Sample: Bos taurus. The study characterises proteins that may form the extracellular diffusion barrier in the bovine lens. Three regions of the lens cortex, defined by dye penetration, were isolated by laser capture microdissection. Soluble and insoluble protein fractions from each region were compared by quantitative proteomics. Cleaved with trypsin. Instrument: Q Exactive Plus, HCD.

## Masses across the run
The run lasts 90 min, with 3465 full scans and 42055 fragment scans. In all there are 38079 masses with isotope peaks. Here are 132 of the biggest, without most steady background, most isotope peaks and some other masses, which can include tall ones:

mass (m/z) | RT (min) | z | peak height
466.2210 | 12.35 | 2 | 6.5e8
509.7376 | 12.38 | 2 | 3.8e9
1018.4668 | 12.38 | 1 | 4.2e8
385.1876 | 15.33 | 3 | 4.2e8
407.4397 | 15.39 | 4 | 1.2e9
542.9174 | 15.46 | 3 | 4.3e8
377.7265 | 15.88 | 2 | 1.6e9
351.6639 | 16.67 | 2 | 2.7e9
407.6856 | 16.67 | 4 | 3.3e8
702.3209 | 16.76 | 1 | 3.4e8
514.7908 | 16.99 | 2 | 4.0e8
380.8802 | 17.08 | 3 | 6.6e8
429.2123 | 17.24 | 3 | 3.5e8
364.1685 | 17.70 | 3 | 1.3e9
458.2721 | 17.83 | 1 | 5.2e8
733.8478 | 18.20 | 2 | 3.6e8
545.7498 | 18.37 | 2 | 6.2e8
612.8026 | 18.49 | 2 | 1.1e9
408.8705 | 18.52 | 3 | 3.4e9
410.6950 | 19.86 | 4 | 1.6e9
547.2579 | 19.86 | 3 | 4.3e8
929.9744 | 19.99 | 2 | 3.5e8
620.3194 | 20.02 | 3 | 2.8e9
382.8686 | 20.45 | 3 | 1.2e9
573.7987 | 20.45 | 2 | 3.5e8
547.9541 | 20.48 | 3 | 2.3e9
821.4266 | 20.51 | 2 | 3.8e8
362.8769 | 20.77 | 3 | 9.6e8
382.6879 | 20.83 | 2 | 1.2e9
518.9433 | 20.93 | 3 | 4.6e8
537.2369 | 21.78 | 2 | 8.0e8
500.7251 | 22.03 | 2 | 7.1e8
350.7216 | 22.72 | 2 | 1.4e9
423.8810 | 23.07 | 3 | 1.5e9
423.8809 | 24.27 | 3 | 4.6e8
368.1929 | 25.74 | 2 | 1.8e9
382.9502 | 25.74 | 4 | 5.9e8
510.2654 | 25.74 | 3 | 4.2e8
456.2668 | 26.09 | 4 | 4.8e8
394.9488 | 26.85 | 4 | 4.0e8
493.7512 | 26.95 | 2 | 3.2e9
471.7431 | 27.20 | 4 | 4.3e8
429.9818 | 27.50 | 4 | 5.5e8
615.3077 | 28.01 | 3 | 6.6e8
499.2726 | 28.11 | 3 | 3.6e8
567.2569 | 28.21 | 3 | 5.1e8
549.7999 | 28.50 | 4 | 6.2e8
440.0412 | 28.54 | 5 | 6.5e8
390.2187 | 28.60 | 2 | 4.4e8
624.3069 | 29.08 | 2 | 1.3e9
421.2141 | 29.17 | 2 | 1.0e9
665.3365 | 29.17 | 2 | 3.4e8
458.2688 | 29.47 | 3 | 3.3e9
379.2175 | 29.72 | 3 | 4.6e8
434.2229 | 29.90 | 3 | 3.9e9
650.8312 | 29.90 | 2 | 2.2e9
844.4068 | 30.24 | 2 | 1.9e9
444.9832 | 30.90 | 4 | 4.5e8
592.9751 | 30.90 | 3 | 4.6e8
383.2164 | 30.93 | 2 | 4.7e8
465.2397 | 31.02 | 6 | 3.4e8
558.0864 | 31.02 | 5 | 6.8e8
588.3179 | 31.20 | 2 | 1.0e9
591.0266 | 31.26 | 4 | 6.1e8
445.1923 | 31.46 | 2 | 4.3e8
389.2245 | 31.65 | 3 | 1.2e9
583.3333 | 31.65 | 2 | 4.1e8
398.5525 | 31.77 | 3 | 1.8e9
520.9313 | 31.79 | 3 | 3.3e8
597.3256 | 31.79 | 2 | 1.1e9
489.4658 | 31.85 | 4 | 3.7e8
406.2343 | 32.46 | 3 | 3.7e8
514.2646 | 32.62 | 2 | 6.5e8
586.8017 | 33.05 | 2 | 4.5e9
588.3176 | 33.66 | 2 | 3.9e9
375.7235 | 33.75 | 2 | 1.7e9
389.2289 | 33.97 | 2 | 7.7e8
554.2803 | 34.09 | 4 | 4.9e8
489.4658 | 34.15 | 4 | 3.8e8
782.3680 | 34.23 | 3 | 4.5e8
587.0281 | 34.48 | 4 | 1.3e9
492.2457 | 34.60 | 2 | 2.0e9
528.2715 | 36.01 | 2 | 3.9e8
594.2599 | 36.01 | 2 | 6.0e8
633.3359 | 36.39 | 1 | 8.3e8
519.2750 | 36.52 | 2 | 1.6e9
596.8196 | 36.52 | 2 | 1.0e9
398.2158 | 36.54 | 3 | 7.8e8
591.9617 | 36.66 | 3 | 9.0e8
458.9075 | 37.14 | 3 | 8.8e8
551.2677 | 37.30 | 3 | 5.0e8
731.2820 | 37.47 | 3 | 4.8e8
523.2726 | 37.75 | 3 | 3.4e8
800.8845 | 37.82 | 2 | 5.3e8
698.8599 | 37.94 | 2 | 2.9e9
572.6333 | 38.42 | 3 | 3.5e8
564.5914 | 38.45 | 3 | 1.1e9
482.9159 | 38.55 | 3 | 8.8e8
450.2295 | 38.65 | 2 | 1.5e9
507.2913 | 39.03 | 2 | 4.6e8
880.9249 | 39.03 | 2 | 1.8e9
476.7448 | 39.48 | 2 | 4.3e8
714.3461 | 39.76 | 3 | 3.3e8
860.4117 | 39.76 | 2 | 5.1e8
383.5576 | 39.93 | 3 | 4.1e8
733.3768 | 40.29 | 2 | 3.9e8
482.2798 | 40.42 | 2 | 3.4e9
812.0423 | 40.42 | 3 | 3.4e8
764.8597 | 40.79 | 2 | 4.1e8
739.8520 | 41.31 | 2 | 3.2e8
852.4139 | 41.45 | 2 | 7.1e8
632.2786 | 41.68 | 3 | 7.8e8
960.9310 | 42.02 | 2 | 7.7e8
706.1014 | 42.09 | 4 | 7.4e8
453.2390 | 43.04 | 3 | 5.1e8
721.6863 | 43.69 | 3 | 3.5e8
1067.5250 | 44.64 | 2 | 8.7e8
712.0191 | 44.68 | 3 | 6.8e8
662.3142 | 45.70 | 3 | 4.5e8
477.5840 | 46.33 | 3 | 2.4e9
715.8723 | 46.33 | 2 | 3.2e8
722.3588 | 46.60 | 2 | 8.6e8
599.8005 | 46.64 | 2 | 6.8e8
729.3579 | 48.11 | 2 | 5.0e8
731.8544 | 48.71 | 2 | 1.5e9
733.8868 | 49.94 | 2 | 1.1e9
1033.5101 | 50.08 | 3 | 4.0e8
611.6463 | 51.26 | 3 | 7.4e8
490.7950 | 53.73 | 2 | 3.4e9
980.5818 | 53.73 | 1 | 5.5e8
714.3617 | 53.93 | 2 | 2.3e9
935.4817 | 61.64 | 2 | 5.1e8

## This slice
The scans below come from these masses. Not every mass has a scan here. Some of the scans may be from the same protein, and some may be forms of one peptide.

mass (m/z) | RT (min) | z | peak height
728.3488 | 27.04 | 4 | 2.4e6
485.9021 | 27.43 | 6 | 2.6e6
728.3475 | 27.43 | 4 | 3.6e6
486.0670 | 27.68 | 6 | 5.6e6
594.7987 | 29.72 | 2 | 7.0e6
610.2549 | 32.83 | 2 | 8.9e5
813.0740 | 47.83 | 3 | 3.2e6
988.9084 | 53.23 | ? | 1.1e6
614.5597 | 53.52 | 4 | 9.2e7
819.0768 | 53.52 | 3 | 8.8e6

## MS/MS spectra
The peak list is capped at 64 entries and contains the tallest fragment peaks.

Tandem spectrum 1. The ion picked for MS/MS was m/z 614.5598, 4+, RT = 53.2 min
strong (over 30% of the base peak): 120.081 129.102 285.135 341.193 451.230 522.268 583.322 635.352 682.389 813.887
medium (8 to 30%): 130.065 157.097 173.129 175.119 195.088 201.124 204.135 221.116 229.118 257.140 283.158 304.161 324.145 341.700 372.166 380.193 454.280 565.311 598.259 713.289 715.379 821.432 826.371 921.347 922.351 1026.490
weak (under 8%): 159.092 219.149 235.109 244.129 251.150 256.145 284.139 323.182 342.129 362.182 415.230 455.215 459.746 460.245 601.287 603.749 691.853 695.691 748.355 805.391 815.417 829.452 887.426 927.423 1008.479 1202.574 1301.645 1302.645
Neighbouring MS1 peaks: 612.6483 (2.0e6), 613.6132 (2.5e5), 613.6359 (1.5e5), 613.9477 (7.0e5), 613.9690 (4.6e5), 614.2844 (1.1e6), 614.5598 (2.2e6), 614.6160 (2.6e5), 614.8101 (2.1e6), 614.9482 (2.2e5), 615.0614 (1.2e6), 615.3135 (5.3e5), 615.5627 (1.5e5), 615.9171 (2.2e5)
Peptide: HFSPEDLTVKVQ[+0.9840]EDFVEIHGK (98%)
From: Alpha-crystallin A chain (CRYAA, P02470)
Explained peaks: y2 at 204.135, y3 at 341.193, y4 at 454.280, y5 at 583.322, y6 at 682.389, y6²⁺ at 341.700, y7 at 829.452, y7²⁺ at 415.230, y10 at 1202.574, y11 at 1301.645, y12²⁺ at 715.379, y14²⁺ at 815.417, b2 at 285.135, b3 at 372.166, b4²⁺ at 235.109, b5 at 598.259, b6 at 713.289, b7 at 826.371, b8 at 927.423, b9 at 1026.490, b12²⁺ at 691.853, b14²⁺ at 813.887, b15²⁺ at 887.426, y1-H2O at 129.102, y3-H2O at 323.182, y5-H2O at 565.311, y5-H2O²⁺ at 283.158, b8-H2O²⁺ at 455.215, b9-H2O at 1008.479, a2 at 257.140, internal TV-CO at 173.129, internal HG at 195.088, internal TV at 201.124, internal DL at 229.118, internal IH at 251.150, internal PED at 342.129, internal EIH-H2O at 362.182, internal EIH at 380.193, immonium F at 120.081, y11 M+1 at 1302.645

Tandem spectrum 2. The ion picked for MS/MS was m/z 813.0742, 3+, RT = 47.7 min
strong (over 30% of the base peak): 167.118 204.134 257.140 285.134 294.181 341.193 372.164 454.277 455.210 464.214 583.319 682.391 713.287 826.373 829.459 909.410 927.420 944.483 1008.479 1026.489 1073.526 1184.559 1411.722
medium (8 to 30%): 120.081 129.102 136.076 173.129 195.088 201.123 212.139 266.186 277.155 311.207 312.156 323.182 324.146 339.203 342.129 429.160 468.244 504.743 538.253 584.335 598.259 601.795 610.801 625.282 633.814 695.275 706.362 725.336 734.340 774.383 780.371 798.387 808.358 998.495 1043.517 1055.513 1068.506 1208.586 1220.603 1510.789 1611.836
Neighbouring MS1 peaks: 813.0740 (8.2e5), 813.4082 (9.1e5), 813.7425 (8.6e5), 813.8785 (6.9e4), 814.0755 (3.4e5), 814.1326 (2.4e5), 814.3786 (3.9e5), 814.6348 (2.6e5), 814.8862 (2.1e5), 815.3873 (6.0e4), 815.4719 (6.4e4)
Compared with scan 1, this peptide measures about 18.01 Da lighter. Recurring here: that scan's b8, b9, y2, y3, y4, y5, y6 and y7. Shifted by that mass, divided by the ion's charge: scan 1's y10 to 1184.559, y12²⁺ to 706.362.
Peptide: HFSPEDLTVKVQ[-17.0265]EDFVEIHGK (75%)
From: Alpha-crystallin A chain (CRYAA, P02470), if the peptide is right
Explained peaks: y2 at 204.134, y3 at 341.193, y4 at 454.277, y5 at 583.319, y6 at 682.391, y7 at 829.459, y8 at 944.483, y9 at 1073.526, y10 at 1184.559, y12 at 1411.722, y12²⁺ at 706.362, y13 at 1510.789, y14 at 1611.836, b2 at 285.134, b3 at 372.164, b5 at 598.259, b6 at 713.287, b7 at 826.373, b8 at 927.420, b8²⁺ at 464.214, b9 at 1026.489, y1-H2O at 129.102, y3-H2O at 323.182, y9-H2O at 1055.513, b6-H2O at 695.275, b7-H2O at 808.358, b8-H2O at 909.410, b8-H2O²⁺ at 455.210, b9-H2O at 1008.479, b9-H2O²⁺ at 504.743, a2 at 257.140, a9 at 998.495, internal TV-CO at 173.129, internal HG at 195.088, internal TV at 201.123, internal KVQ[-17.0265] at 339.203, internal PED at 342.129, internal SPED at 429.160, internal KVQ[-17.0265]E at 468.244, immonium F at 120.081

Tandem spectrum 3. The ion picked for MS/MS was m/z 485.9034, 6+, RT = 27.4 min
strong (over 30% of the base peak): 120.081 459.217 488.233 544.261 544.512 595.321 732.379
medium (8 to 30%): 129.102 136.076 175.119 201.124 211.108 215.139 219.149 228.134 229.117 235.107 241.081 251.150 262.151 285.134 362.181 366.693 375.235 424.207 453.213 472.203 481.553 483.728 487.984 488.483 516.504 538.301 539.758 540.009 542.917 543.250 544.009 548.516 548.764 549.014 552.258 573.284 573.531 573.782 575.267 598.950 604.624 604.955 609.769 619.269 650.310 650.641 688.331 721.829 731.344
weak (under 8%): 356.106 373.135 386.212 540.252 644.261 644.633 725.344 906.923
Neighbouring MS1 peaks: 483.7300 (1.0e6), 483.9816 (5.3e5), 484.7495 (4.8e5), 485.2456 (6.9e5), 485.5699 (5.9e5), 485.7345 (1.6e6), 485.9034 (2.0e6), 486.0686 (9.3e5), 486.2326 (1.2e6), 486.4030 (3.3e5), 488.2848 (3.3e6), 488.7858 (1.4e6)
Peptide: VQEDFVEIHGKHNERQDDHGYISR with an M+2 precursor (80%) / VQEDFVEIHGKHN[+0.9840]ERQDDHGYISR with an M+1 precursor (15%)
From: Alpha-crystallin A chain (CRYAA, P02470)
Explained peaks, taking the likeliest candidate: y1 at 175.119, y2 at 262.151, y3 at 375.235, y4 at 538.301, y5 at 595.321, y6 at 732.379, y6²⁺ at 366.693, y7²⁺ at 424.207, y11³⁺ at 459.217, y13³⁺ at 542.917, y15³⁺ at 604.624, y16³⁺ at 650.310, b2 at 228.134, b4 at 472.203, b5 at 619.269, b2-NH3 at 211.108, internal IS at 201.124, internal VE at 229.117, internal IH at 251.150, internal QED at 373.135, immonium F at 120.081, immonium Y at 136.076, y13³⁺ M+1 at 543.250, y15³⁺ M+1 at 604.955, y16³⁺ M+1 at 650.641

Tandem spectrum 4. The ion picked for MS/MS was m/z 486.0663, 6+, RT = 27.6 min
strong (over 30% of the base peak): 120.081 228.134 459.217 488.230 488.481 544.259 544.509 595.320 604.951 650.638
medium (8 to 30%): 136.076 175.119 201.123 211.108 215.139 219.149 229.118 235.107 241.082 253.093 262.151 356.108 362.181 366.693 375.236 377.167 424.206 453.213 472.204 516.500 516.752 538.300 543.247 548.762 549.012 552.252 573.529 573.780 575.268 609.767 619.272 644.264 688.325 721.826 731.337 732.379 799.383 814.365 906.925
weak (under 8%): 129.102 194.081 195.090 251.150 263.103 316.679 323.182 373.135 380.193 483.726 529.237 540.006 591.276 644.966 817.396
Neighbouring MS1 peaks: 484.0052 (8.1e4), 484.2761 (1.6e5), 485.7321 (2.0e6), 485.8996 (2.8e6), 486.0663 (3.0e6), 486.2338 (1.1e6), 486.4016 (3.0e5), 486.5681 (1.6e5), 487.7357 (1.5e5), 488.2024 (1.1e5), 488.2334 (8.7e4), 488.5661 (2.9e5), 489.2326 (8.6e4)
Peptide: VQEDFVEIHGKHN[+0.9840]ERQDDHGYISR with an M+2 precursor (85%)
From: Alpha-crystallin A chain (CRYAA, P02470)
Explained peaks: y1 at 175.119, y2 at 262.151, y3 at 375.236, y4 at 538.300, y5 at 595.320, y6 at 732.379, y6²⁺ at 366.693, y7²⁺ at 424.206, y11²⁺ at 688.325, y11³⁺ at 459.217, y13²⁺ at 814.365, y13³⁺ at 543.247, y15²⁺ at 906.925, y15³⁺ at 604.951, y16³⁺ at 650.638, b2 at 228.134, b4 at 472.204, b5 at 619.272, b2-NH3 at 211.108, a5 at 591.276, internal IS at 201.123, internal VE at 229.118, internal DF-CO at 235.107, internal IH at 251.150, internal HN[+0.9840] at 253.093, internal DF at 263.103, internal HGK at 323.182, internal EIH-H2O at 362.181, internal QED at 373.135, internal EIH at 380.193, internal N[+0.9840]ERQ at 529.237, immonium F at 120.081, immonium Y at 136.076

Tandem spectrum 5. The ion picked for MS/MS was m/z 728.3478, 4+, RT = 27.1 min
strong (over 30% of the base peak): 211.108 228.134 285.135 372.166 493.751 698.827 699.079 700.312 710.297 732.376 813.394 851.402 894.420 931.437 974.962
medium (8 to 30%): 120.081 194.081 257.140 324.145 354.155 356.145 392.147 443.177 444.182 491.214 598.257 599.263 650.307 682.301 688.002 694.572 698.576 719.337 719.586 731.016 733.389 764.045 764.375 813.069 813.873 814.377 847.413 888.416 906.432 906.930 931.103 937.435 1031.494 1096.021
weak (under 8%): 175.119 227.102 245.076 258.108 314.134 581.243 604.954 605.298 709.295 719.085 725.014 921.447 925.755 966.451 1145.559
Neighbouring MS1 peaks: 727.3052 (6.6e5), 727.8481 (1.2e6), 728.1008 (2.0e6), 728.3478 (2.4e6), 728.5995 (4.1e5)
Peptide: VQEDFVEIHGKHNERQDDHGYISR with an M+2 precursor (90%)
From: Alpha-crystallin A chain (CRYAA, P02470)
Explained peaks: y1 at 175.119, y6 at 732.376, y7 at 847.413, y13²⁺ at 813.873, y15²⁺ at 906.432, y16²⁺ at 974.962, y16³⁺ at 650.307, y18²⁺ at 1096.021, y18³⁺ at 731.016, y19²⁺ at 1145.559, y19³⁺ at 764.045, y20³⁺ at 813.069, y21³⁺ at 851.402, y22³⁺ at 894.420, b2 at 228.134, b17²⁺ at 1031.494, b17³⁺ at 688.002, y16-NH3²⁺ at 966.451, b2-NH3 at 211.108, internal EDF at 392.147, internal EDFV at 491.214, immonium F at 120.081, y19³⁺ M+1 at 764.375, y13²⁺ M+1 at 814.377, y15²⁺ M+1 at 906.930

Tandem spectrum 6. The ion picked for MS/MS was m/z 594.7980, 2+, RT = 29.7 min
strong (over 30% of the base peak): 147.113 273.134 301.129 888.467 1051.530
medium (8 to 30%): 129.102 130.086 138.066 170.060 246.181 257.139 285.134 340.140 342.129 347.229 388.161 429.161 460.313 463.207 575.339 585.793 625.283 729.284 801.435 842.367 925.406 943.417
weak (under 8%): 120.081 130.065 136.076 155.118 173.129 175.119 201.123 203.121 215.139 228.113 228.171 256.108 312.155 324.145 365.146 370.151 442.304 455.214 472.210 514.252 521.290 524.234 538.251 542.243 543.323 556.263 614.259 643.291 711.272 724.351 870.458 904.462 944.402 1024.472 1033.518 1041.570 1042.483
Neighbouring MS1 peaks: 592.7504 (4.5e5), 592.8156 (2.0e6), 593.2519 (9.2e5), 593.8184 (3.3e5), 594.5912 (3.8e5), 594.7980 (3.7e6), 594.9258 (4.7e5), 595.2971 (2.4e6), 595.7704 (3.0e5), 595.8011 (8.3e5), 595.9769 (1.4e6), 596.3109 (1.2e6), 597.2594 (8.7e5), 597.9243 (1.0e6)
Peptide: unknown

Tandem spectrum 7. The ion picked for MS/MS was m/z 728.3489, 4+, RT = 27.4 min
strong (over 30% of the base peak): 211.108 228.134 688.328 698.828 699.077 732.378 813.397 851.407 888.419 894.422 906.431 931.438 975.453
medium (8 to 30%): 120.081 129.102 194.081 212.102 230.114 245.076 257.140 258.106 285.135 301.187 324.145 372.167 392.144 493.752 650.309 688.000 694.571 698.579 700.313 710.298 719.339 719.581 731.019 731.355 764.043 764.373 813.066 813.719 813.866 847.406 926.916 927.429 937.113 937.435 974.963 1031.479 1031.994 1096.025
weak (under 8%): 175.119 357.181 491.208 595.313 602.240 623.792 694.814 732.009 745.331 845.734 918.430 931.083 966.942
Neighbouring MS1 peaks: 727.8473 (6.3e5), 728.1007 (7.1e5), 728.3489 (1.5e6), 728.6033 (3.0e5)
Peptide: VQEDFVEIHGKHNERQDDHGYISR with an M+2 precursor (99%)
From: Alpha-crystallin A chain (CRYAA, P02470)
Explained peaks: y1 at 175.119, y5 at 595.313, y6 at 732.378, y7 at 847.406, y10²⁺ at 623.792, y11²⁺ at 688.328, y13²⁺ at 813.866, y15²⁺ at 906.431, y16²⁺ at 974.963, y16³⁺ at 650.309, y18²⁺ at 1096.025, y18³⁺ at 731.019, y19³⁺ at 764.043, y20³⁺ at 813.066, y21³⁺ at 851.407, y22³⁺ at 894.422, y23³⁺ at 937.113, b2 at 228.134, b3 at 357.181, b17³⁺ at 688.000, b2-NH3 at 211.108, b5-NH3 at 602.240, internal ED at 245.076, internal EDF at 392.144, immonium F at 120.081, y18³⁺ M+1 at 731.355, y19³⁺ M+1 at 764.373, y20³⁺ M+1 at 813.397

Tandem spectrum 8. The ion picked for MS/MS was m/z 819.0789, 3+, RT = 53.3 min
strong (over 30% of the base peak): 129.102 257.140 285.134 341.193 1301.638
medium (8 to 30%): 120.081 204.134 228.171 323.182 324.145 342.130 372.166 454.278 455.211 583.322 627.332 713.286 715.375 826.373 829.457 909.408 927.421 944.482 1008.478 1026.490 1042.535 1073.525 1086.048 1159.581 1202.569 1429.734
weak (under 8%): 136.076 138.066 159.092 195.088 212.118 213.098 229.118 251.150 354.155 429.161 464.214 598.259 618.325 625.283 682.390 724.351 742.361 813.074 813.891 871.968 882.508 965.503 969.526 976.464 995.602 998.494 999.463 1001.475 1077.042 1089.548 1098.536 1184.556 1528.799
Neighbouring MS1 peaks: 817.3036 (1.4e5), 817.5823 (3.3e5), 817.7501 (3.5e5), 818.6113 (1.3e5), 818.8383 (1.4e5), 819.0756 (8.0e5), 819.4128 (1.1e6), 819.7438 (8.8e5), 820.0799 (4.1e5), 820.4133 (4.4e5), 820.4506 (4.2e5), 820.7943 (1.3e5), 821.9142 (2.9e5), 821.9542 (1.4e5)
Same neutral mass as scan 1, at another charge and at about the same time. Shared peaks include scan 1's y3, y4, y5, y6, y7, y10, y11 and y12²⁺.
Peptide: HFSPEDLTVKVQ[+0.9840]EDFVEIHGK (99%)
From: Alpha-crystallin A chain (CRYAA, P02470)
Explained peaks: y2 at 204.134, y3 at 341.193, y4 at 454.278, y5 at 583.322, y6 at 682.390, y7 at 829.457, y8 at 944.482, y9 at 1073.525, y10 at 1202.569, y11 at 1301.638, y12 at 1429.734, y12²⁺ at 715.375, y13 at 1528.799, y15²⁺ at 871.968, y18²⁺ at 1042.535, y19²⁺ at 1086.048, y20²⁺ at 1159.581, b2 at 285.134, b3 at 372.166, b5 at 598.259, b6 at 713.286, b7 at 826.373, b8 at 927.421, b8²⁺ at 464.214, b9 at 1026.490, b11²⁺ at 627.332, b14²⁺ at 813.891, b17²⁺ at 1001.475, y1-H2O at 129.102, y3-H2O at 323.182, y10-H2O at 1184.556, y19-H2O²⁺ at 1077.042, b3-H2O at 354.155, b8-H2O at 909.408, b8-H2O²⁺ at 455.211, b9-H2O at 1008.478, b11-H2O²⁺ at 618.325, a2 at 257.140, a9 at 998.494, precursor-H2O³⁺ at 813.074, internal HG at 195.088, internal VK at 228.171, internal DL at 229.118, internal IH at 251.150, internal PED at 342.130, internal SPED at 429.161, immonium F at 120.081

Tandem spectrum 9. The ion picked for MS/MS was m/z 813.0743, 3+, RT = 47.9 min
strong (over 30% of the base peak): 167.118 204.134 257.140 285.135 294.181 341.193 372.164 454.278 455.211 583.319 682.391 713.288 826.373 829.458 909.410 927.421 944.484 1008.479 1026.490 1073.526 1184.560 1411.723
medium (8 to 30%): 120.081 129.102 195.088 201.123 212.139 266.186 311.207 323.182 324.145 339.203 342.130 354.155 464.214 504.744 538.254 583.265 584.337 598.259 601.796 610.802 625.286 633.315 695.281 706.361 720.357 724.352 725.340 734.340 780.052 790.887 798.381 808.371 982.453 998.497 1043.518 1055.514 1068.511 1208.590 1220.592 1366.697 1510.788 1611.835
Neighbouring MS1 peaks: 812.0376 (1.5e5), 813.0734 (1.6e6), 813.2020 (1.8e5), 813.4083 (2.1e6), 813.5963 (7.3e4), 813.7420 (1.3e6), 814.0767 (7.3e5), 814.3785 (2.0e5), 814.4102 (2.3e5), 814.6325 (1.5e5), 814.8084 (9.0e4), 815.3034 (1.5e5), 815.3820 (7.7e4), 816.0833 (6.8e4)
Against scan 1, the neutral mass is about 18.01 Da lighter. The peaks in common include scan 1's b8, b9, y2, y3, y4, y5, y6 and y7. Shifted by that mass, divided by the ion's charge: scan 1's y10 to 1184.560, y12²⁺ to 706.361.
Peptide: HFSPEDLTVKVQ[-17.0265]EDFVEIHGK (75%)
From: Alpha-crystallin A chain (CRYAA, P02470), if the peptide is right
Explained peaks: y2 at 204.134, y3 at 341.193, y4 at 454.278, y5 at 583.319, y6 at 682.391, y7 at 829.458, y8 at 944.484, y9 at 1073.526, y10 at 1184.560, y12 at 1411.723, y12²⁺ at 706.361, y13 at 1510.788, y14 at 1611.835, b2 at 285.135, b3 at 372.164, b5 at 598.259, b6 at 713.288, b7 at 826.373, b8 at 927.421, b8²⁺ at 464.214, b9 at 1026.490, y1-H2O at 129.102, y3-H2O at 323.182, y9-H2O at 1055.514, y11-H2O²⁺ at 633.315, b3-H2O at 354.155, b6-H2O at 695.281, b8-H2O at 909.410, b8-H2O²⁺ at 455.211, b9-H2O at 1008.479, b9-H2O²⁺ at 504.744, a2 at 257.140, a7 at 798.381, a9 at 998.497, internal HG at 195.088, internal TV at 201.123, internal KVQ[-17.0265] at 339.203, internal PED at 342.130, immonium F at 120.081

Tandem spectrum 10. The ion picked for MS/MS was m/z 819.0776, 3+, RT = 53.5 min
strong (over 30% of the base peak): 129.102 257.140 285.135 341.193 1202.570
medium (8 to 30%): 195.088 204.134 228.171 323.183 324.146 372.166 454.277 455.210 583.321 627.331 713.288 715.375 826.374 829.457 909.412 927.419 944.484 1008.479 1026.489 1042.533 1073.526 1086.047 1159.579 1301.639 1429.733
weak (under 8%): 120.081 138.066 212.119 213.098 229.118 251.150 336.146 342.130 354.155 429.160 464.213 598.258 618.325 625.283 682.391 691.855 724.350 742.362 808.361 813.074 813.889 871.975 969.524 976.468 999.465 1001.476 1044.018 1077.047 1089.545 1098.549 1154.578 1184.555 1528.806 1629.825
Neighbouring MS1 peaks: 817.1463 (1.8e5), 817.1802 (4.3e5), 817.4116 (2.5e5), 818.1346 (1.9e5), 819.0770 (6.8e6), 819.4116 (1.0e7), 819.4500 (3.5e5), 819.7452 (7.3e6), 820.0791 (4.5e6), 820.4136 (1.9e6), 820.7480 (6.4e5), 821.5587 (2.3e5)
The same neutral mass as scan 1, at another charge and at about the same time. Recurring here: scan 1's y3, y4, y5, y6, y7, y10, y11 and y12²⁺.
Peptide: HFSPEDLTVKVQ[+0.9840]EDFVEIHGK (99%)
From: Alpha-crystallin A chain (CRYAA, P02470)
Explained peaks: y2 at 204.134, y3 at 341.193, y4 at 454.277, y5 at 583.321, y6 at 682.391, y7 at 829.457, y8 at 944.484, y9 at 1073.526, y10 at 1202.570, y11 at 1301.639, y12 at 1429.733, y12²⁺ at 715.375, y13 at 1528.806, y15²⁺ at 871.975, y18²⁺ at 1042.533, y19²⁺ at 1086.047, y20²⁺ at 1159.579, b2 at 285.135, b3 at 372.166, b5 at 598.258, b6 at 713.288, b7 at 826.374, b8 at 927.419, b8²⁺ at 464.213, b9 at 1026.489, b10 at 1154.578, b11²⁺ at 627.331, b12²⁺ at 691.855, b14²⁺ at 813.889, b17²⁺ at 1001.476, y1-H2O at 129.102, y3-H2O at 323.183, y10-H2O at 1184.555, y19-H2O²⁺ at 1077.047, b3-H2O at 354.155, b7-H2O at 808.361, b8-H2O at 909.412, b8-H2O²⁺ at 455.210, b9-H2O at 1008.479, b11-H2O²⁺ at 618.325, a2 at 257.140, precursor-H2O³⁺ at 813.074, internal HG at 195.088, internal VK at 228.171, internal DL at 229.118, internal IH at 251.150, internal PED at 342.130, internal SPED at 429.160, immonium F at 120.081

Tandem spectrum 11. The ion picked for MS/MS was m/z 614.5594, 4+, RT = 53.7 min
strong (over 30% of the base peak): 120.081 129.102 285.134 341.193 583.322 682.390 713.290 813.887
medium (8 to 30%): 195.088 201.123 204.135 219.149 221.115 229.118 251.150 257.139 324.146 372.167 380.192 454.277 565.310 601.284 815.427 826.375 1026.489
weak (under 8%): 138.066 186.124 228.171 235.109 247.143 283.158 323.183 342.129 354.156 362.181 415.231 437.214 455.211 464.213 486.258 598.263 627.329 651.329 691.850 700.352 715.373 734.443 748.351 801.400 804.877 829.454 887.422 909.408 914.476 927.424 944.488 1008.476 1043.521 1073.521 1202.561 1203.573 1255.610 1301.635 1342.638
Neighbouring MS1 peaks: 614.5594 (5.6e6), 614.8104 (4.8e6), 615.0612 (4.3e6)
The same precursor as scan 1. The peaks in common include scan 1's y5, y6, y7, y7²⁺, y10, y11, y12²⁺ and y14²⁺.
Peptide: HFSPEDLTVKVQ[+0.9840]EDFVEIHGK (99%)
From: Alpha-crystallin A chain (CRYAA, P02470)
Explained peaks: y2 at 204.135, y3 at 341.193, y4 at 454.277, y5 at 583.322, y6 at 682.390, y7 at 829.454, y7²⁺ at 415.231, y8 at 944.488, y9 at 1073.521, y10 at 1202.561, y11 at 1301.635, y11²⁺ at 651.329, y12²⁺ at 715.373, y14²⁺ at 815.427, b2 at 285.134, b3 at 372.167, b5 at 598.263, b6 at 713.290, b7 at 826.375, b8 at 927.424, b8²⁺ at 464.213, b9 at 1026.489, b11²⁺ at 627.329, b12²⁺ at 691.850, b14²⁺ at 813.887, b15²⁺ at 887.422, y1-H2O at 129.102, y2-H2O at 186.124, y3-H2O at 323.183, y5-H2O at 565.310, y5-H2O²⁺ at 283.158, b3-H2O at 354.156, b8-H2O at 909.408, b8-H2O²⁺ at 455.211, b9-H2O at 1008.476, b14-H2O²⁺ at 804.877, a2 at 257.139, internal HG at 195.088, internal TV at 201.123, internal FV-CO at 219.149, internal VK at 228.171, internal DL at 229.118, internal FS at 235.109, internal FV at 247.143, internal IH at 251.150, internal PED at 342.129, internal EIH-H2O at 362.181, internal EIH at 380.192, internal EIHG at 437.214, internal KVQ[+0.9840]E at 486.258, immonium F at 120.081, y10 M+1 at 1203.573

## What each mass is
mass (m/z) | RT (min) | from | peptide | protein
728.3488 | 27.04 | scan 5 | VQEDFVEIHGKHNERQDDHGYISR with an M+2 precursor | CRYAA
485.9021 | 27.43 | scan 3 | VQEDFVEIHGKHNERQDDHGYISR with an M+2 precursor (uncertain) | CRYAA
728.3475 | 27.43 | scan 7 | VQEDFVEIHGKHNERQDDHGYISR with an M+2 precursor | CRYAA
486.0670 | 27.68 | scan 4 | VQEDFVEIHGKHN[+0.9840]ERQDDHGYISR with an M+2 precursor | CRYAA
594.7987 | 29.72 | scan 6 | unknown | -
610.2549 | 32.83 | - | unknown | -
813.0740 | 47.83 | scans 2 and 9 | HFSPEDLTVKVQ[-17.0265]EDFVEIHGK (uncertain) | CRYAA, if the peptide is right
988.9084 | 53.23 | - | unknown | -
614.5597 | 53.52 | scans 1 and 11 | HFSPEDLTVKVQ[+0.9840]EDFVEIHGK | CRYAA
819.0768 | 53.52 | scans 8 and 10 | HFSPEDLTVKVQ[+0.9840]EDFVEIHGK | CRYAA

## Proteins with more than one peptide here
- Scans 1, 3, 4, 5, 7, 8, 10 and 11: 2 peptides of Alpha-crystallin A chain (CRYAA, P02470). These scans cover residues 79-112 of its 173 residues. Scans 2 and 9 may belong here too.